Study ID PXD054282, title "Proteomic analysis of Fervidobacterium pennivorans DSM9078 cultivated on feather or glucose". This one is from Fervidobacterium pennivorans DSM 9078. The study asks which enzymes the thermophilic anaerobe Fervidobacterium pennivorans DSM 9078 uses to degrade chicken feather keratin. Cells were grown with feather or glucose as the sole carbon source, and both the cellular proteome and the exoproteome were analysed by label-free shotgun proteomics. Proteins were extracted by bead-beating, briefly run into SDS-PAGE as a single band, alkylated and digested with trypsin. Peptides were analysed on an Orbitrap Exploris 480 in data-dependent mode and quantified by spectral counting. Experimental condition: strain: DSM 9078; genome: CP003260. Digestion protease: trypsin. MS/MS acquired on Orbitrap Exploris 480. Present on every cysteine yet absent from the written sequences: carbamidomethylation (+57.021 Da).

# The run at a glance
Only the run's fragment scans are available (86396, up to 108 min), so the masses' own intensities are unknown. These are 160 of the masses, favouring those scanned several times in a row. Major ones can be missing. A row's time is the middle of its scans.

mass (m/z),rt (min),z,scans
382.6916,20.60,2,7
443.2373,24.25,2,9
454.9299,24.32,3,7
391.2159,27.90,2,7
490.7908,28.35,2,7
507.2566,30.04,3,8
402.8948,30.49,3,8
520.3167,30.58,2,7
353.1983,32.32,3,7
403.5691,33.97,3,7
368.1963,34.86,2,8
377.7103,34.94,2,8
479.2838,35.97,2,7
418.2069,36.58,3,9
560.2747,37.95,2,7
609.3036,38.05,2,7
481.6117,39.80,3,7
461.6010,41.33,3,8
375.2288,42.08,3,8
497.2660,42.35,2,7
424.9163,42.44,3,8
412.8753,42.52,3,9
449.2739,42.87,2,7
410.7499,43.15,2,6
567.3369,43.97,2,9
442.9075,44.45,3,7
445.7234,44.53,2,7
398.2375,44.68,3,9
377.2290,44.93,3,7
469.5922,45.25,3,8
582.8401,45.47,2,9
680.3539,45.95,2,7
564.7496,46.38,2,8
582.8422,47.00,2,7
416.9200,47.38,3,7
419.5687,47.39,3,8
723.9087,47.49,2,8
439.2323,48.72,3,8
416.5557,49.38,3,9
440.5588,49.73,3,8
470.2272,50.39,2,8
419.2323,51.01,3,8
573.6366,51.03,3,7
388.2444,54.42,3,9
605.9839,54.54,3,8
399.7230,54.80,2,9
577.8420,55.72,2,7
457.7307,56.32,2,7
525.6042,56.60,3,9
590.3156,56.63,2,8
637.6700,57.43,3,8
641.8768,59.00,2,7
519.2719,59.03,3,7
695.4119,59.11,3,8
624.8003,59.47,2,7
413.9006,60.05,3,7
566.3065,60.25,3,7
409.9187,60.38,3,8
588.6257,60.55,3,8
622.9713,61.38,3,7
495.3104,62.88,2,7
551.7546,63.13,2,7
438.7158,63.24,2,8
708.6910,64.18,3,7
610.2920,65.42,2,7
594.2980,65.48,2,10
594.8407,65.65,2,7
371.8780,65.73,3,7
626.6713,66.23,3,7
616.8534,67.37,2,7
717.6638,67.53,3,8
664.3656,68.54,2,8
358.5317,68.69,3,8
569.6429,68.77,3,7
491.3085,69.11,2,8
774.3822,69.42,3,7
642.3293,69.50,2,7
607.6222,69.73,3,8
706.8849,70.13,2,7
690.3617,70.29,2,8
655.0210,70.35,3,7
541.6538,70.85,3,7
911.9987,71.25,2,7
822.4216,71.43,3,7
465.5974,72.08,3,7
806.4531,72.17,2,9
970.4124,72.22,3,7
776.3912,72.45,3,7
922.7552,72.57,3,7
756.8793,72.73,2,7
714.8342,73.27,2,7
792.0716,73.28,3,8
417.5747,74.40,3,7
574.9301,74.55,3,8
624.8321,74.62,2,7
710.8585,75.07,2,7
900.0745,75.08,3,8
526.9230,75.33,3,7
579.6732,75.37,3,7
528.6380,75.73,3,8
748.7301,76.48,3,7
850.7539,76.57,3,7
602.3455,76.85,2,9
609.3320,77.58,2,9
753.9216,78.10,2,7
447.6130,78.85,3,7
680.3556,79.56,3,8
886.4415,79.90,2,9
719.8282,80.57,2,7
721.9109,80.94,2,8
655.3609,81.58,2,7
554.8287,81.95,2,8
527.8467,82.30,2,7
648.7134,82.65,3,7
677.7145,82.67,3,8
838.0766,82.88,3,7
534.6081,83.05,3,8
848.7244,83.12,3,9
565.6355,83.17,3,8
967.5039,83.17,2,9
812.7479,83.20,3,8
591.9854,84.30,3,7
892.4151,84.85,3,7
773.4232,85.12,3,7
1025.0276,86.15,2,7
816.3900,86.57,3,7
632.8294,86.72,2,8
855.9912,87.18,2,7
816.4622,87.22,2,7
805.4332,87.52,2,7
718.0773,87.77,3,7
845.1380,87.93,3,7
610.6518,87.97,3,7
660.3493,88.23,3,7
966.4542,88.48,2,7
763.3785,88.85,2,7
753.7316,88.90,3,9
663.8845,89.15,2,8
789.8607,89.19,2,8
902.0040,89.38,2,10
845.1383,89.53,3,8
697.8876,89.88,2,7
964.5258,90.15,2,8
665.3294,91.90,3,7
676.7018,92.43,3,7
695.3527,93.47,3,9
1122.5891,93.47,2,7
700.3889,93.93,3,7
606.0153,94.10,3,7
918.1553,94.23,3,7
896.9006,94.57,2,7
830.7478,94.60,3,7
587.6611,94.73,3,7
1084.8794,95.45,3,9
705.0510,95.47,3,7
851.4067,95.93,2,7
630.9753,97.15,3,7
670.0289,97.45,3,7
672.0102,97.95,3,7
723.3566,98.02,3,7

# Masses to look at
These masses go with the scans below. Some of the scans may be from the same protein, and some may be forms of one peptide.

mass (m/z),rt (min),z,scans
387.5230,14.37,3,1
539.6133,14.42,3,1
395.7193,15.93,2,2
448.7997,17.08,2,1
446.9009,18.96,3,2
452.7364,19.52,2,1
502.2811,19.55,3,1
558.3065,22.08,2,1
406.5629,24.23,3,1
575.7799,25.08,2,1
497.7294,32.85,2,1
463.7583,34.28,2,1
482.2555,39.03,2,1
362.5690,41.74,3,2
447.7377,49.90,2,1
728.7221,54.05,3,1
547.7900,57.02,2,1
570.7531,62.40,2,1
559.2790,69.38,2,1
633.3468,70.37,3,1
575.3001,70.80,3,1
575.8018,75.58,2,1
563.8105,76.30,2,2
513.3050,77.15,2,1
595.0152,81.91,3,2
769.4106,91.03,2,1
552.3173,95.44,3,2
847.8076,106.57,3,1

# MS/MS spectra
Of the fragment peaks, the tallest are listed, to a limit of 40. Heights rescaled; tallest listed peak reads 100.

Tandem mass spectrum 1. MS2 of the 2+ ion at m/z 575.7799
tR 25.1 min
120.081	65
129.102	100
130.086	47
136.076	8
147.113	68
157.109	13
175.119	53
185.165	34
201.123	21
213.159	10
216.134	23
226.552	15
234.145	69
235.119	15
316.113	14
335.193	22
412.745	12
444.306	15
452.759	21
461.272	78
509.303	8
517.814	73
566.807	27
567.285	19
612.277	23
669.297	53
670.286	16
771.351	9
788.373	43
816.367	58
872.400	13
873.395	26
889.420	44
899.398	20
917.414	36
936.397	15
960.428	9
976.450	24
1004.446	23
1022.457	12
Best match: RYYEGFTSK
Posterior probability: 99%
Peak labels: 120.081 is imm(F), 129.102 is y1-H2O, 130.086 is y1-NH3, 136.076 is imm(Y), 147.113 is y1, 216.134 is y2-H2O, 234.145 is y2, 335.193 is y3, 612.277 is b4, 669.297 is b5, 788.373 is a6, 816.367 is b6, 889.420 is a7, 899.398 is b7-H2O, 917.414 is b7, 976.450 is a8, 1004.446 is b8

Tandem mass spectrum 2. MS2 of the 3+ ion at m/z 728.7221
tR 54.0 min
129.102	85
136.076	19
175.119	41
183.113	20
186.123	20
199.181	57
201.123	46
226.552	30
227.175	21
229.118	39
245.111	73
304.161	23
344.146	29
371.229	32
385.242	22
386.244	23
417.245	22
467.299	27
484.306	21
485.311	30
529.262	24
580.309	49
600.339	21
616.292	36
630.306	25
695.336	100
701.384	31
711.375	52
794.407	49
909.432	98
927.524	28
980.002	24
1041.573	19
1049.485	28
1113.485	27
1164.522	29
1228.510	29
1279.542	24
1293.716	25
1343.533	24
Best match: LIDEYEKPILDHISDKQK
Posterior probability: 60%
Peak labels: 129.102 is y1-H2O, 136.076 is imm(Y), 199.181 is a2, 227.175 is b2, 386.244 is y3-NH3, 616.292 is b5-H2O, 701.384 is y6-NH3, 1293.716 is y11

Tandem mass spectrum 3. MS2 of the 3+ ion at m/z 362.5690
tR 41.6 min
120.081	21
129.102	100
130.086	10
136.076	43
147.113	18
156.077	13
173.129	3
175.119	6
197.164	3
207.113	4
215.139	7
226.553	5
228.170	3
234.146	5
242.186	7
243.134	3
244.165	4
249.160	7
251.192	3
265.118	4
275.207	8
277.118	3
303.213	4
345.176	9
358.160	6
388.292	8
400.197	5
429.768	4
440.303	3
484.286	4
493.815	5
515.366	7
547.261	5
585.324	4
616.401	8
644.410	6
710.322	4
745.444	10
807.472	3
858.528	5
Best match: VKLEDILKK
Posterior probability: 99%
Peak labels: 129.102 is y1-H2O, 130.086 is y1-NH3, 147.113 is y1, 228.170 is b2, 251.192 is y4++, 275.207 is y2, 358.160 is internal-LED, 388.292 is y3, 429.768 is y7++, 493.815 is y8++, 585.324 is b5, 616.401 is y5, 745.444 is y6, 858.528 is y7

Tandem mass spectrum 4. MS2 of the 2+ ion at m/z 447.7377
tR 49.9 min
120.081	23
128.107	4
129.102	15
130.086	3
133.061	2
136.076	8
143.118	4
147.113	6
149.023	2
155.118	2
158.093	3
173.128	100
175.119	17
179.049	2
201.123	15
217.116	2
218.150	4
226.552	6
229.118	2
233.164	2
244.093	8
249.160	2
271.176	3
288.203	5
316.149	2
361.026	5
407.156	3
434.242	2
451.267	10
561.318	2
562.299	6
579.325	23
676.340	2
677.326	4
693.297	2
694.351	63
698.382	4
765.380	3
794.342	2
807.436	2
Best match: SLDQYLR
Posterior probability: 99%
Peak labels: 136.076 is imm(Y), 158.093 is y1-NH3, 173.128 is a2, 175.119 is y1, 201.123 is b2, 229.118 is internal-LD, 244.093 is internal-DQ, 271.176 is y2-NH3, 288.203 is y2, 316.149 is b3, 407.156 is internal-DQY, 434.242 is y3-NH3, 451.267 is y3, 561.318 is y4-H2O, 562.299 is y4-NH3, 579.325 is y4, 676.340 is y5-H2O, 677.326 is y5-NH3, 694.351 is y5, 807.436 is y6

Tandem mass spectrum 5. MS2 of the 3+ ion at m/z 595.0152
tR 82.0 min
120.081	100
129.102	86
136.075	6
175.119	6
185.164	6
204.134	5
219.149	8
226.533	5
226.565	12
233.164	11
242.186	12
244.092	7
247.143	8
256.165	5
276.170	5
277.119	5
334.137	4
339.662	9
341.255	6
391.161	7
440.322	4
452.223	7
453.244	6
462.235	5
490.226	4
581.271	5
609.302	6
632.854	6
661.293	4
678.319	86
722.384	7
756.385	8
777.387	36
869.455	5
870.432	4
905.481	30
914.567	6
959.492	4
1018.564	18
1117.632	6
Best match: KENVDGLIGGLKEILGK
Posterior probability: 60%
Peak labels: 129.102 is y1-H2O, 204.134 is y2, 453.244 is b4-H2O, 756.385 is b7, 914.567 is y9

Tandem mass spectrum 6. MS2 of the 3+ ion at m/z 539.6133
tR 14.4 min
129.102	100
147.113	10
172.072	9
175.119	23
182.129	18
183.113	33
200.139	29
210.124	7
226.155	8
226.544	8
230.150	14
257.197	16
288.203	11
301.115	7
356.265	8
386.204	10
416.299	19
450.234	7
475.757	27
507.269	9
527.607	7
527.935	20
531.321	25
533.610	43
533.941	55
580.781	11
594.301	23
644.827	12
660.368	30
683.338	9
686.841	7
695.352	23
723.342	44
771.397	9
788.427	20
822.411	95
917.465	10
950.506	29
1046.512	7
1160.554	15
Best match: QVTKNEEQEDKLR
Posterior probability: 99%
Peak labels: 175.119 is y1, 200.139 is a2, 210.124 is b2-H2O, 230.150 is internal-TK, 288.203 is y2, 386.204 is y6-NH3++, 416.299 is y3, 450.234 is y7-H2O++, 531.321 is y4, 533.610 is precursor-H2O+++, 533.941 is precursor-NH3+++, 580.781 is y9++, 644.827 is y10++, 660.368 is y5, 683.338 is b6-NH3, 686.841 is y11-NH3++, 695.352 is y11++, 771.397 is y6-NH3, 788.427 is y6, 917.465 is y7, 1046.512 is y8, 1160.554 is y9
Apparently also in the isolation window: KKVESGAFGR [z=2] - 257.197 is b2, 356.265 is b3, 507.269 is y5, 594.301 is y6, 723.342 is y7, 822.411 is y8, 950.506 is y9

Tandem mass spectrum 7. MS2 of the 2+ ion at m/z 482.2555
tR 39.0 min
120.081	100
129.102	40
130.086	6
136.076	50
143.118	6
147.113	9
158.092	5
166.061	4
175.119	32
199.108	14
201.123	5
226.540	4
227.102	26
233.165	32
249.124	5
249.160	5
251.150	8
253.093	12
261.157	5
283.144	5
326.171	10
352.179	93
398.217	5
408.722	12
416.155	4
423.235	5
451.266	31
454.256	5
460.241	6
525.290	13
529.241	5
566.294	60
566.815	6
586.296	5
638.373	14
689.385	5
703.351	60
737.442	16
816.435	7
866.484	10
Best match: FLHDYLR
Posterior probability: 99%
Peak labels: 120.081 is imm(F), 136.076 is imm(Y), 158.092 is y1-NH3, 175.119 is y1, 233.165 is a2, 251.150 is internal-LH, 253.093 is internal-HD, 261.157 is b2, 352.179 is y5++, 398.217 is b3, 408.722 is y6++, 416.155 is internal-HDY, 451.266 is y3, 529.241 is internal-LHDY, 566.294 is y4, 703.351 is y5, 816.435 is y6

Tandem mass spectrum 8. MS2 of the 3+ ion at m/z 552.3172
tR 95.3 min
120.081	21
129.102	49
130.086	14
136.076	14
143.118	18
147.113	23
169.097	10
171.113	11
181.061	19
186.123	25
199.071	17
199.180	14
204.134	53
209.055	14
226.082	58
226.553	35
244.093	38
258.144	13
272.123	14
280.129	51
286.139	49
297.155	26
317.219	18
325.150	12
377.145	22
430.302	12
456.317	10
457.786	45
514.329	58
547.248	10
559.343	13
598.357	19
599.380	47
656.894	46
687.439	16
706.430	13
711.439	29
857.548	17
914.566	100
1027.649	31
Best match: ENVDGLIGGLKEILGK
Posterior probability: 99%
Peak labels: 129.102 is y1-H2O, 130.086 is y1-NH3, 143.118 is internal-GL-CO, 147.113 is y1, 171.113 is internal-GL, 186.123 is y2-H2O, 204.134 is y2, 226.082 is b2-H2O, 244.093 is b2, 258.144 is internal-KE, 272.123 is internal-VDG, 286.139 is internal-DGL, 317.219 is y3, 325.150 is b3-H2O, 430.302 is y4, 457.786 is y9++, 514.329 is y10++, 559.343 is y5, 599.380 is y12++, 656.894 is y13++, 687.439 is y6, 706.430 is y14++, 857.548 is y8, 914.566 is y9, 1027.649 is y10

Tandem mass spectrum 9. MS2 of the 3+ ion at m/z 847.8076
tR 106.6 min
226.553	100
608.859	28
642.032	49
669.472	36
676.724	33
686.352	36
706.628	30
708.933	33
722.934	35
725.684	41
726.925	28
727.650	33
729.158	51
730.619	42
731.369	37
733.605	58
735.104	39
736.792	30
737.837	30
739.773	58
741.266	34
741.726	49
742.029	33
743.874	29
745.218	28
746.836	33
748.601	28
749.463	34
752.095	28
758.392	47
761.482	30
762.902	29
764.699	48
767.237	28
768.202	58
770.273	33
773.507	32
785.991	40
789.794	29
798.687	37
Best match: unknown

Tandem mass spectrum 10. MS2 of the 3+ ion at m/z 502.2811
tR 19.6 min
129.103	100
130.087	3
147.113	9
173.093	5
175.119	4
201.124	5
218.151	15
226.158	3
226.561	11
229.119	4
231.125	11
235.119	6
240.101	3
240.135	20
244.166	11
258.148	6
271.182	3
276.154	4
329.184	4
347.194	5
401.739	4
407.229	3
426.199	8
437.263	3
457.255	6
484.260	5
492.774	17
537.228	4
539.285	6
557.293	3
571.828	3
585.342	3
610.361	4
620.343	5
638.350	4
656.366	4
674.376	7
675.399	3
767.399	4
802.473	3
Best match: KHPHDIEIKYPK
Posterior probability: 80%
Peak labels: 129.103 is y1-H2O, 130.087 is y1-NH3, 147.113 is y1, 244.166 is y2, 407.229 is y3, 437.263 is y7-NH3++, 620.343 is y10++

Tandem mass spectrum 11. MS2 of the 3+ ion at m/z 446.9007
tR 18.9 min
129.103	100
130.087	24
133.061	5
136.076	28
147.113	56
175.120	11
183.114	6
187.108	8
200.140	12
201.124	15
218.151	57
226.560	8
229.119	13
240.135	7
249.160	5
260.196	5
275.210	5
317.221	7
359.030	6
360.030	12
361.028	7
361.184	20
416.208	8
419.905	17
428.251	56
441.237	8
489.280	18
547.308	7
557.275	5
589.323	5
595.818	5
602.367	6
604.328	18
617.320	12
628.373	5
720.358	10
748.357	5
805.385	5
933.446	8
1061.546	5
Best match: no reliable match

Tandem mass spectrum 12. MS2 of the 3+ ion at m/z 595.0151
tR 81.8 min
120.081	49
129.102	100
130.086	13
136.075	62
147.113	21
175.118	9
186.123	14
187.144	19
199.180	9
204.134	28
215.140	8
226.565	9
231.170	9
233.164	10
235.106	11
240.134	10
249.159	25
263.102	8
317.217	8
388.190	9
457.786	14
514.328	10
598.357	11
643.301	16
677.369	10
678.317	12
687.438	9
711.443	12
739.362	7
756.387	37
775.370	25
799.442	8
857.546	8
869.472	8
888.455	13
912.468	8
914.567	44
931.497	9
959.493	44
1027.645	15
Against scan 8, the neutral mass is about 128.09 Da heavier. Recurring here: that scan's y2, y3, y6, y8, y9, y9++, y10 and y10++.
Best match: KENVDGLIGGLKEILGK
Posterior probability: 99%
Peak labels: 129.102 is y1-H2O, 130.086 is y1-NH3, 147.113 is y1, 186.123 is y2-H2O, 204.134 is y2, 240.134 is b2-H2O, 317.217 is y3, 457.786 is y9++, 514.328 is y10++, 643.301 is b6, 677.369 is b13++, 687.438 is y6, 739.362 is b7-NH3, 756.387 is b7, 857.546 is y8, 869.472 is b8, 914.567 is y9, 1027.645 is y10

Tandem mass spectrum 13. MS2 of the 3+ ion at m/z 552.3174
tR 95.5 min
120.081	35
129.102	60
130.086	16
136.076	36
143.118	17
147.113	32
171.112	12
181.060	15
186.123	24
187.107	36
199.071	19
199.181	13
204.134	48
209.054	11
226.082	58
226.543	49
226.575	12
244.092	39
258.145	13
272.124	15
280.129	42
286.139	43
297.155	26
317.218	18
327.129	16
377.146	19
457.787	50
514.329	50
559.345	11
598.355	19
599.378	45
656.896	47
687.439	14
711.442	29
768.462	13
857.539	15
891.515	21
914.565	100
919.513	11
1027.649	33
The same precursor as scan 8 and at about the same time. Recurring here: that scan's y6, y8, y9, y9++, y10, y10++, y12++ and y13++.
Best match: ENVDGLIGGLKEILGK
Posterior probability: 99%
Peak labels: 129.102 is y1-H2O, 130.086 is y1-NH3, 143.118 is internal-GL-CO, 147.113 is y1, 171.112 is internal-GL, 186.123 is y2-H2O, 187.107 is y2-NH3, 204.134 is y2, 226.082 is b2-H2O, 244.092 is b2, 258.145 is internal-KE, 272.124 is internal-VDG, 286.139 is internal-DGL, 317.218 is y3, 457.787 is y9++, 514.329 is y10++, 559.345 is y5, 599.378 is y12++, 656.896 is y13++, 687.439 is y6, 857.539 is y8, 914.565 is y9, 1027.649 is y10

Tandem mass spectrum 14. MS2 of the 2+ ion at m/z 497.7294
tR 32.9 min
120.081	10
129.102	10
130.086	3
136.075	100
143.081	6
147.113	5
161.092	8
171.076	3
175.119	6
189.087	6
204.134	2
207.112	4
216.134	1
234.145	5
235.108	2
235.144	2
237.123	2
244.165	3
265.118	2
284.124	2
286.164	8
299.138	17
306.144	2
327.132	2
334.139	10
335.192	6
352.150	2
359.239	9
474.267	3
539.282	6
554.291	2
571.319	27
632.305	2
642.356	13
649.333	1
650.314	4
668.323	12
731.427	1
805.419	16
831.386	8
Relative to scan 1, the neutral mass is about 156.10 Da lighter. Shared peaks include scan 1's y1, y2 and y3.
Best match: YYEGFTSK
Posterior probability: 99%
Peak labels: 120.081 is imm(F), 129.102 is y1-H2O, 130.086 is y1-NH3, 136.075 is imm(Y), 147.113 is y1, 161.092 is internal-TS-CO, 171.076 is internal-TS-H2O, 189.087 is internal-TS, 216.134 is y2-H2O, 234.145 is y2, 299.138 is a2, 306.144 is internal-GFT, 327.132 is b2, 334.139 is internal-EGF, 335.192 is y3, 539.282 is y5, 650.314 is y6-H2O, 668.323 is y6, 831.386 is y7

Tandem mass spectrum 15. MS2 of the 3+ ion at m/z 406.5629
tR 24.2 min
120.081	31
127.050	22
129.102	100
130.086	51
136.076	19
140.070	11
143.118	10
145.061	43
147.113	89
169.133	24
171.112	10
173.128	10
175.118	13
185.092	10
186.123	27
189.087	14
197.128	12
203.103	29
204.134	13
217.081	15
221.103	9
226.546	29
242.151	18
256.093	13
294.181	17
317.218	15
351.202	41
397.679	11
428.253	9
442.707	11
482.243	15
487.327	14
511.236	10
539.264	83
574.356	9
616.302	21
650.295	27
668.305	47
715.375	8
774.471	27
Best match: TENVTVKELGK
Posterior probability: 99%
Peak labels: 129.102 is y1-H2O, 130.086 is y1-NH3, 147.113 is y1, 186.123 is y2-H2O, 203.103 is a2, 204.134 is y2, 317.218 is y3, 428.253 is y4-H2O, 574.356 is y5, 774.471 is y7

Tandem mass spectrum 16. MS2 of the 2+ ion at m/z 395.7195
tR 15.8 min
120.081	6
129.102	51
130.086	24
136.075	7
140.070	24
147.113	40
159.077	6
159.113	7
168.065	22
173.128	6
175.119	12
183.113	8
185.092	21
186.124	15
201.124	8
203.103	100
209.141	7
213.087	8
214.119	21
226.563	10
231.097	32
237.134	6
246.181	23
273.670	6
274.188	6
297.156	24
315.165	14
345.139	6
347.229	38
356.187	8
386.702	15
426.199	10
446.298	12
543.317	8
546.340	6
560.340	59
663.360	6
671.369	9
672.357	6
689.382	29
Best match: TENVTVK
Posterior probability: 99%
Peak labels: 129.102 is y1-H2O, 130.086 is y1-NH3, 147.113 is y1, 173.128 is internal-VT-CO, 183.113 is internal-VT-H2O, 186.124 is internal-NV-CO, 201.124 is internal-VT, 203.103 is a2, 213.087 is b2-H2O, 214.119 is internal-NV, 231.097 is b2, 246.181 is y2, 297.156 is internal-NVT-H2O, 315.165 is internal-NVT, 345.139 is b3, 347.229 is y3, 426.199 is b4-H2O, 446.298 is y4, 543.317 is y5-NH3, 560.340 is y5, 671.369 is y6-H2O, 672.357 is y6-NH3, 689.382 is y6

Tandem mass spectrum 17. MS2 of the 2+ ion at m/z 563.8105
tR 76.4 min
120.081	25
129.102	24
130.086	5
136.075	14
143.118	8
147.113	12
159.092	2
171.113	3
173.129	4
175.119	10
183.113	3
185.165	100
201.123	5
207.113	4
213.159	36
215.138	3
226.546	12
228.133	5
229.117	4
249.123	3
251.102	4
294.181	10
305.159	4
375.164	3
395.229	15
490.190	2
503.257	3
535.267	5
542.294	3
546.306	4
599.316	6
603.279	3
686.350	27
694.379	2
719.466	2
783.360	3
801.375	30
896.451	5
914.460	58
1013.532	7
Best match: LVLDSGFTFK
Posterior probability: 99%
Peak labels: 120.081 is imm(F), 129.102 is y1-H2O, 130.086 is y1-NH3, 147.113 is y1, 185.165 is a2, 201.123 is internal-LD-CO, 213.159 is b2, 229.117 is internal-LD, 249.123 is internal-FT, 294.181 is y2, 395.229 is y3, 542.294 is y4, 599.316 is y5, 686.350 is y6, 783.360 is y7-H2O, 801.375 is y7, 896.451 is y8-H2O, 914.460 is y8, 1013.532 is y9

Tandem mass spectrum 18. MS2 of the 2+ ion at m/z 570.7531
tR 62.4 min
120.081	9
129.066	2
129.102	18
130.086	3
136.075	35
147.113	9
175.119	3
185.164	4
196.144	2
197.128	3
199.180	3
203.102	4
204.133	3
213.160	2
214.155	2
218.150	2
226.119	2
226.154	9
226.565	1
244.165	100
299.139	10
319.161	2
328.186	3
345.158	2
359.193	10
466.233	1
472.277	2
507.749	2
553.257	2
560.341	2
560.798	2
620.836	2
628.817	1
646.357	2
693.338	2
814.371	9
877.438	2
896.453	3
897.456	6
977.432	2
Best match: YYGGFSFDGK
Posterior probability: 99%
Peak labels: 120.081 is imm(F), 129.102 is y1-H2O, 130.086 is y1-NH3, 136.075 is imm(Y), 147.113 is y1, 204.133 is y2, 299.139 is a2, 319.161 is y3, 466.233 is y4, 553.257 is y5, 814.371 is y8, 977.432 is y9

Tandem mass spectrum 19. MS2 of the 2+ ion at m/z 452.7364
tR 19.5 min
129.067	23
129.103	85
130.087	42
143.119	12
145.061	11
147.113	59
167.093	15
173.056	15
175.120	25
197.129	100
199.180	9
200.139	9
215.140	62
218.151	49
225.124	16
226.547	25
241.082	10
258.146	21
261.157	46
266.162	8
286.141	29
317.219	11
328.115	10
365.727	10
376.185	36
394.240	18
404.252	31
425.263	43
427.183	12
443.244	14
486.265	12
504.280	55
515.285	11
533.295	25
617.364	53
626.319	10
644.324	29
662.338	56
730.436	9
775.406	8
Best match: EIEESVAK
Posterior probability: 99%
Peak labels: 129.103 is y1-H2O, 130.087 is y1-NH3, 147.113 is y1, 200.139 is y2-H2O, 215.140 is a2, 218.151 is y2, 225.124 is b2-H2O, 258.146 is y5-H2O++, 317.219 is y3, 404.252 is y4, 515.285 is y5-H2O, 533.295 is y5, 644.324 is y6-H2O, 662.338 is y6

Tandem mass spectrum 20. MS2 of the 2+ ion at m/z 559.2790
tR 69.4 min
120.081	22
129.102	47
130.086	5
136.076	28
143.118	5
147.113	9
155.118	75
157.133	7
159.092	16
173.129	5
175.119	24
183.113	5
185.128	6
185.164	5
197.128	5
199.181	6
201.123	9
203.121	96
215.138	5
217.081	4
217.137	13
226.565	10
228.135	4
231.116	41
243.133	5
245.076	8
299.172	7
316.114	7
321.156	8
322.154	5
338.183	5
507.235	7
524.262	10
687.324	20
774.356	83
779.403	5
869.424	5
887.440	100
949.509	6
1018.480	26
Best match: VMISYWYR
Posterior probability: 99%
Peak labels: 136.076 is imm(Y), 159.092 is imm(W), 173.129 is internal-IS-CO, 175.119 is y1, 183.113 is internal-IS-H2O, 201.123 is internal-IS, 203.121 is a2, 231.116 is b2, 321.156 is y2-NH3, 338.183 is y2, 507.235 is y3-NH3, 524.262 is y3, 687.324 is y4, 774.356 is y5, 869.424 is y6-H2O, 887.440 is y6, 1018.480 is y7

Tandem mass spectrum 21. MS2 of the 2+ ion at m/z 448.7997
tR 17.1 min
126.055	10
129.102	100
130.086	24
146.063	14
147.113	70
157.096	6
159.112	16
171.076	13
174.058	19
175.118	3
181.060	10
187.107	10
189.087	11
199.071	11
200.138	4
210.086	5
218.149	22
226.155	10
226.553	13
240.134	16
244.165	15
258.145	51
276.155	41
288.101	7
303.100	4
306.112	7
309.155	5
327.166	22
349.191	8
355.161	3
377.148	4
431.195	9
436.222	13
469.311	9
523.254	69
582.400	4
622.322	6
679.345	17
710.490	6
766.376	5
Best match: SVKLPKPK
Posterior probability: 99%
Peak labels: 129.102 is y1-H2O, 130.086 is y1-NH3, 147.113 is y1, 159.112 is a2, 187.107 is b2, 226.155 is y2-H2O, 244.165 is y2, 469.311 is y4, 582.400 is y5, 710.490 is y6

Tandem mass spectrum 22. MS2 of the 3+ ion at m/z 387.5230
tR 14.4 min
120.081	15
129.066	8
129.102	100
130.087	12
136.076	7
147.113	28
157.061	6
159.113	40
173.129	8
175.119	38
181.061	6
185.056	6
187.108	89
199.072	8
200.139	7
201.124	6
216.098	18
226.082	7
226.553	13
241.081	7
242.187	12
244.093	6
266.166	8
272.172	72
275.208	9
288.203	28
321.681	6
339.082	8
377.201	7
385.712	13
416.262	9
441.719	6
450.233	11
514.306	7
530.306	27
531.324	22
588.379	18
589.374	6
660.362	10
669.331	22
Compared with scan 6, this peptide measures about 456.27 Da lighter. Recurring here: that scan's y1, y2, y4 and y5.
Best match: NEEQEDKLR
Posterior probability: 99%
Peak labels: 175.119 is y1, 200.139 is y3-NH3++, 216.098 is a2, 226.082 is b2-H2O, 244.093 is b2, 266.166 is y4++, 288.203 is y2, 321.681 is y5-H2O++, 385.712 is y6-H2O++, 450.233 is y7-H2O++, 531.324 is y4, 660.362 is y5

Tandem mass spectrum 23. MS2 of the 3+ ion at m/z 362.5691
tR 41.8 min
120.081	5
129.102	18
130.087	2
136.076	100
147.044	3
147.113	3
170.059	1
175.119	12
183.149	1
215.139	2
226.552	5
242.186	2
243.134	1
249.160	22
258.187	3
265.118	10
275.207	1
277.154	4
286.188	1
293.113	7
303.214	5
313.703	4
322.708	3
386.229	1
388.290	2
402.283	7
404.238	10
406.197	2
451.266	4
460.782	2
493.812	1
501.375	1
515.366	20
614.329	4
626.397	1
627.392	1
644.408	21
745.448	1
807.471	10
The same precursor as scan 3 and at about the same time. Recurring here: that scan's y1, y2, y3, y6 and y8++.
Best match: VKLEDILKK
Posterior probability: 90%
Peak labels: 129.102 is y1-H2O, 130.087 is y1-NH3, 147.113 is y1, 275.207 is y2, 388.290 is y3, 493.812 is y8++, 501.375 is y4, 745.448 is y6
Apparently also in the isolation window: YIYELVKR [z=3] - 175.119 is y1, 277.154 is b2, 303.214 is y2, 402.283 is y3, 515.366 is y4, 644.408 is y5, 807.471 is y6

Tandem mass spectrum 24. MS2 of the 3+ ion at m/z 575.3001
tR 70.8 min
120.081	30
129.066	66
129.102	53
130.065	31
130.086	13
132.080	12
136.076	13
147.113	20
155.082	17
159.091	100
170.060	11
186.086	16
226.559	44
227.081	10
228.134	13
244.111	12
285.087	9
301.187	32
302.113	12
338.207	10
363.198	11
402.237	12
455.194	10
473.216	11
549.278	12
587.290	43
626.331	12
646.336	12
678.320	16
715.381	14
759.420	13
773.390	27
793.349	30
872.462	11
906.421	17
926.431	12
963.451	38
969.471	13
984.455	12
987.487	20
Best match: LNMSKDYLLEQLEK
Posterior probability: 80%
Peak labels: 129.102 is y1-H2O, 130.086 is y1-NH3, 136.076 is imm(Y), 147.113 is y1, 228.134 is b2, 646.336 is y5, 759.420 is y6

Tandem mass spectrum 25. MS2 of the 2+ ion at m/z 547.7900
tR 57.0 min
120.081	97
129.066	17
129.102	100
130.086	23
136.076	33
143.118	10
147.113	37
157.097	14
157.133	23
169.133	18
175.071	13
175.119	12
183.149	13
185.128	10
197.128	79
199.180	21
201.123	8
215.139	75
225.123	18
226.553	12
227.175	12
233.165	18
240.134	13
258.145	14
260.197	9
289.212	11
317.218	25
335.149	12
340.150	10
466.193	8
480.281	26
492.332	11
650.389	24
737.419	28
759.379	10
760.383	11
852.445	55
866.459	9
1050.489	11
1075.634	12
Best match: EIDSGLYGLK
Posterior probability: 99%
Peak labels: 129.102 is y1-H2O, 130.086 is y1-NH3, 136.076 is imm(Y), 147.113 is y1, 215.139 is a2, 225.123 is b2-H2O, 240.134 is internal-SGL-H2O, 258.145 is internal-SGL, 260.197 is y2, 317.218 is y3, 340.150 is b3-H2O, 480.281 is y4, 650.389 is y6, 737.419 is y7, 852.445 is y8

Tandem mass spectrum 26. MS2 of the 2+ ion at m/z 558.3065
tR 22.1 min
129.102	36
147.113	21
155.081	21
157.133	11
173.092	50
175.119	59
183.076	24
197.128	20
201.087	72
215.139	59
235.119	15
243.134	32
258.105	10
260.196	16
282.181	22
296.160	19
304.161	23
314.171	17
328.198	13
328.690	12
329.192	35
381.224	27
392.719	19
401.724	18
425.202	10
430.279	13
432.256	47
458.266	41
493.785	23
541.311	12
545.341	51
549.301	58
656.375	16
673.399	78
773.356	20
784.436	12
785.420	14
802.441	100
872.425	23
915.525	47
Best match: EALEQIKER
Posterior probability: 99%
Peak labels: 173.092 is a2, 175.119 is y1, 183.076 is b2-H2O, 201.087 is b2, 215.139 is internal-LE-CO, 243.134 is internal-LE, 296.160 is b3-H2O, 304.161 is y2, 314.171 is b3, 328.198 is y5-H2O++, 328.690 is y5-NH3++, 392.719 is y6-H2O++, 401.724 is y6++, 425.202 is b4-H2O, 432.256 is y3, 458.266 is y7++, 493.785 is y8++, 545.341 is y4, 549.301 is precursor-H2O++, 656.375 is y5-NH3, 673.399 is y5, 784.436 is y6-H2O, 785.420 is y6-NH3, 802.441 is y6, 915.525 is y7

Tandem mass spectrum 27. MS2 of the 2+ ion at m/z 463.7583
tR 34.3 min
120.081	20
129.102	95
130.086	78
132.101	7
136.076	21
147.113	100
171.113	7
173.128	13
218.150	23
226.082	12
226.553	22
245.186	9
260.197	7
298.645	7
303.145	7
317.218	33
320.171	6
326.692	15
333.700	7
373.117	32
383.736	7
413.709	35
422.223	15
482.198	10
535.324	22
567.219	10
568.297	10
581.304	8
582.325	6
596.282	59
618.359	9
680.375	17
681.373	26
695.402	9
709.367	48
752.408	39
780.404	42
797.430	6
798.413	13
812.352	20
Best match: YRFELAK
Posterior probability: 95%
Peak labels: 120.081 is imm(F), 129.102 is y1-H2O, 130.086 is y1-NH3, 136.076 is imm(Y), 147.113 is y1, 218.150 is y2, 298.645 is b4++, 303.145 is b2-NH3, 320.171 is b2, 596.282 is b4, 681.373 is a5, 709.367 is b5, 752.408 is a6, 780.404 is b6

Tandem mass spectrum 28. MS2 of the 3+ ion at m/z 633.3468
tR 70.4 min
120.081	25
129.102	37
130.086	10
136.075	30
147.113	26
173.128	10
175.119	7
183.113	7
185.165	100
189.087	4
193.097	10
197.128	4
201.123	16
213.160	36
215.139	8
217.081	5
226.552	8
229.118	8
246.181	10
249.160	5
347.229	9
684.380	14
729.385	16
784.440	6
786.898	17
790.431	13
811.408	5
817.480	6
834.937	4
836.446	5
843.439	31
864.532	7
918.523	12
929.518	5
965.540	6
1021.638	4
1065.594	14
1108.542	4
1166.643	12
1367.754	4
Relative to scan 17, this peptide measures about 771.41 Da heavier. The peaks in common include scan 17's b2 and y1. Moved by the same mass: scan 17's y2 to 1065.594 (y9 here), y3 to 1166.643 (y10 here).
Best match: LVLDSGFTFKTENVTVK
Posterior probability: 99%
Peak labels: 120.081 is imm(F), 129.102 is y1-H2O, 130.086 is y1-NH3, 147.113 is y1, 173.128 is internal-VT-CO, 183.113 is internal-VT-H2O, 185.165 is a2, 201.123 is internal-VT, 213.160 is b2, 215.139 is y4-NH3++, 229.118 is internal-LD, 246.181 is y2, 347.229 is y3, 729.385 is y13++, 786.898 is y14++, 790.431 is y7, 843.439 is y15++, 918.523 is y8, 1065.594 is y9, 1166.643 is y10

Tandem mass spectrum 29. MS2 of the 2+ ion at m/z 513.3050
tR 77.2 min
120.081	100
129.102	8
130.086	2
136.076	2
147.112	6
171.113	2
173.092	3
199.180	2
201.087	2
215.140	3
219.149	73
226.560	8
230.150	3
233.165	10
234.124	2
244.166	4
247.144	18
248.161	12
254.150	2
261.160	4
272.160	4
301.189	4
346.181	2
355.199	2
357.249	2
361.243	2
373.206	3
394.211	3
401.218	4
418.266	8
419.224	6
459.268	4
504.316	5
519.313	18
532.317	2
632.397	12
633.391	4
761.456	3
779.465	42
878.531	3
Best match: FVFLTGITK
Posterior probability: 99%
Peak labels: 120.081 is imm(F), 129.102 is y1-H2O, 130.086 is y1-NH3, 147.112 is y1, 171.113 is internal-GI, 215.140 is internal-LT, 219.149 is a2, 230.150 is y2-H2O, 233.165 is internal-FL-CO, 247.144 is b2, 248.161 is y2, 254.150 is internal-LTG-H2O, 261.160 is internal-FL, 272.160 is internal-LTG, 361.243 is y3, 373.206 is internal-TGIT, 394.211 is b3, 418.266 is y4, 519.313 is y5, 632.397 is y6, 761.456 is y7-H2O, 779.465 is y7, 878.531 is y8

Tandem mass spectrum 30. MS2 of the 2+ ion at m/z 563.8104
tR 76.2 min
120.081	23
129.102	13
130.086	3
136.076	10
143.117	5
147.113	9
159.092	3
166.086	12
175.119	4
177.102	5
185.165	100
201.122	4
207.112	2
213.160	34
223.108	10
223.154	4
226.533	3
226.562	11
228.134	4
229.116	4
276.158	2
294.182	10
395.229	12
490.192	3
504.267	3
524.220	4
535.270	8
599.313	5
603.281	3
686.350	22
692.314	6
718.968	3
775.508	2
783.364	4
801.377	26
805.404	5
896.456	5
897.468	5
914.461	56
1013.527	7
Same precursor as scan 17 and at about the same time. Shared peaks include that scan's y1, y2, y3, y5, y6, y7, y8 and y9.
Best match: LVLDSGFTFK
Posterior probability: 99%
Peak labels: 120.081 is imm(F), 129.102 is y1-H2O, 130.086 is y1-NH3, 147.113 is y1, 185.165 is a2, 201.122 is internal-LD-CO, 213.160 is b2, 229.116 is internal-LD, 294.182 is y2, 395.229 is y3, 599.313 is y5, 686.350 is y6, 783.364 is y7-H2O, 801.377 is y7, 896.456 is y8-H2O, 914.461 is y8, 1013.527 is y9

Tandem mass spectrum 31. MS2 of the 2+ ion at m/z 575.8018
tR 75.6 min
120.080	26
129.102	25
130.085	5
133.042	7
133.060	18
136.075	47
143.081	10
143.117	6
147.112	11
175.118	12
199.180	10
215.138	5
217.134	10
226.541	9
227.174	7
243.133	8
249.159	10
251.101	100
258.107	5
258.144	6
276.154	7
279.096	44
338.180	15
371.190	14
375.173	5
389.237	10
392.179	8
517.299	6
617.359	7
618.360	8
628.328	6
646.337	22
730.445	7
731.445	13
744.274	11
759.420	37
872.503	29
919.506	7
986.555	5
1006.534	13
Best match: DYLLEQLEK
Posterior probability: 99%
Peak labels: 129.102 is y1-H2O, 130.085 is y1-NH3, 136.075 is imm(Y), 147.112 is y1, 199.180 is internal-LL-CO, 215.138 is internal-LE-CO, 227.174 is internal-LL, 243.133 is internal-LE, 251.101 is a2, 258.107 is internal-EQ, 258.144 is y2-H2O, 276.154 is y2, 279.096 is b2, 371.190 is internal-LEQ, 389.237 is y3, 392.179 is b3, 517.299 is y4, 628.328 is y5-H2O, 646.337 is y5, 759.420 is y6, 872.503 is y7

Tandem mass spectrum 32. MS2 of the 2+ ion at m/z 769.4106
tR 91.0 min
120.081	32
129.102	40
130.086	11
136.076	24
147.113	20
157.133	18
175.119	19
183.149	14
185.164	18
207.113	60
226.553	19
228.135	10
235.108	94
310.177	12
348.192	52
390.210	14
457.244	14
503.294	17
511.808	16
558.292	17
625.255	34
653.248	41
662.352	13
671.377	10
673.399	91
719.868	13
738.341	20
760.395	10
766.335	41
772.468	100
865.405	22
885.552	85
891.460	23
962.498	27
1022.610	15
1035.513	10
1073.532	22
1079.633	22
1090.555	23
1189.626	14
Best match: SFLVQAGYLTFYK with an M+1 precursor
Posterior probability: 99%
Peak labels: 120.081 is imm(F), 129.102 is y1-H2O, 130.086 is y1-NH3, 136.076 is imm(Y), 147.113 is y1, 207.113 is a2, 228.135 is internal-VQ, 235.108 is b2, 310.177 is y2, 348.192 is b3, 457.244 is y3, 558.292 is y4, 671.377 is y5, 760.395 is precursor-NH3++, 891.460 is y7, 962.498 is y8, 1073.532 is y9-NH3, 1090.555 is y9, 1189.626 is y10

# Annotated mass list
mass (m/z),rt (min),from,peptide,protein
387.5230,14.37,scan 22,NEEQEDKLR,AAA-ATPase-like domain-containing protein (H9UE36)
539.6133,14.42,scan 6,QVTKNEEQEDKLR,AAA-ATPase-like domain-containing protein (H9UE36)
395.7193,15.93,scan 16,TENVTVK,Uncharacterized protein (H9UE09)
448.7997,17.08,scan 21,SVKLPKPK,Uncharacterized protein (H9UE09)
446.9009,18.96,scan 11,unassigned,-
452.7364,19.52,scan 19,EIEESVAK,AAA-ATPase-like domain-containing protein (H9UE36)
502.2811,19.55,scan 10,KHPHDIEIKYPK (uncertain),"Uncharacterized protein (H9UE09), if the peptide is right"
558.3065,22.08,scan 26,EALEQIKER,AAA-ATPase-like domain-containing protein (H9UE36)
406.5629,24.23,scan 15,TENVTVKELGK,Uncharacterized protein (H9UE09)
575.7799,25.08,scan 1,RYYEGFTSK,AAA-ATPase-like domain-containing protein (H9UE36)
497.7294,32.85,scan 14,YYEGFTSK,AAA-ATPase-like domain-containing protein (H9UE36)
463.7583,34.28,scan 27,YRFELAK,Uncharacterized protein (H9UE09)
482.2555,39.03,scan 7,FLHDYLR,AAA-ATPase-like domain-containing protein (H9UE36)
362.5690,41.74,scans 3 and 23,VKLEDILKK,AAA-ATPase-like domain-containing protein (H9UE36)
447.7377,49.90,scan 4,SLDQYLR,AAA-ATPase-like domain-containing protein (H9UE36)
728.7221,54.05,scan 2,LIDEYEKPILDHISDKQK (uncertain),"AAA-ATPase-like domain-containing protein (H9UE36), if the peptide is right"
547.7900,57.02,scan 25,EIDSGLYGLK,AAA-ATPase-like domain-containing protein (H9UE36)
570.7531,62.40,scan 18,YYGGFSFDGK,AAA-ATPase-like domain-containing protein (H9UE36)
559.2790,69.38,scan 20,VMISYWYR,Uncharacterized protein (H9UE09)
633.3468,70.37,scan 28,LVLDSGFTFKTENVTVK,Uncharacterized protein (H9UE09)
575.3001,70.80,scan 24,LNMSKDYLLEQLEK (uncertain),"AAA-ATPase-like domain-containing protein (H9UE36), if the peptide is right"
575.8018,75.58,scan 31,DYLLEQLEK,AAA-ATPase-like domain-containing protein (H9UE36)
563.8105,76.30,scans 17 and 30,LVLDSGFTFK,Uncharacterized protein (H9UE09)
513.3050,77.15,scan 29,FVFLTGITK,AAA-ATPase-like domain-containing protein (H9UE36)
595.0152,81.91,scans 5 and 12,KENVDGLIGGLKEILGK,AAA-ATPase-like domain-containing protein (H9UE36)
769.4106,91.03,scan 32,SFLVQAGYLTFYK with an M+1 precursor,AAA-ATPase-like domain-containing protein (H9UE36)
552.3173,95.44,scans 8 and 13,ENVDGLIGGLKEILGK,AAA-ATPase-like domain-containing protein (H9UE36)
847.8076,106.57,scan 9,unassigned,-

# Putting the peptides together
- Scans 1, 3, 4, 6, 7, 8, 12, 13, 14, 18, 19, 22, 23, 25, 26, 29, 31 and 32: 16 peptides of AAA-ATPase-like domain-containing protein (Ferpe_1723, H9UE36). These scans cover residues 179-194, 247-265, 295-301, 305-313, 326-356, 395-411, 422-434 and 489-506 of its 533 residues. Scans 2, 5 and 24 may belong here too.
- Scans 15, 16, 17, 20, 21, 27, 28 and 30: 7 peptides of Uncharacterized protein (Ferpe_1694, H9UE09). These scans cover residues 62-69, 90-110, 113-119 and 148-155 of its 156 residues. Scan 10 may belong here too.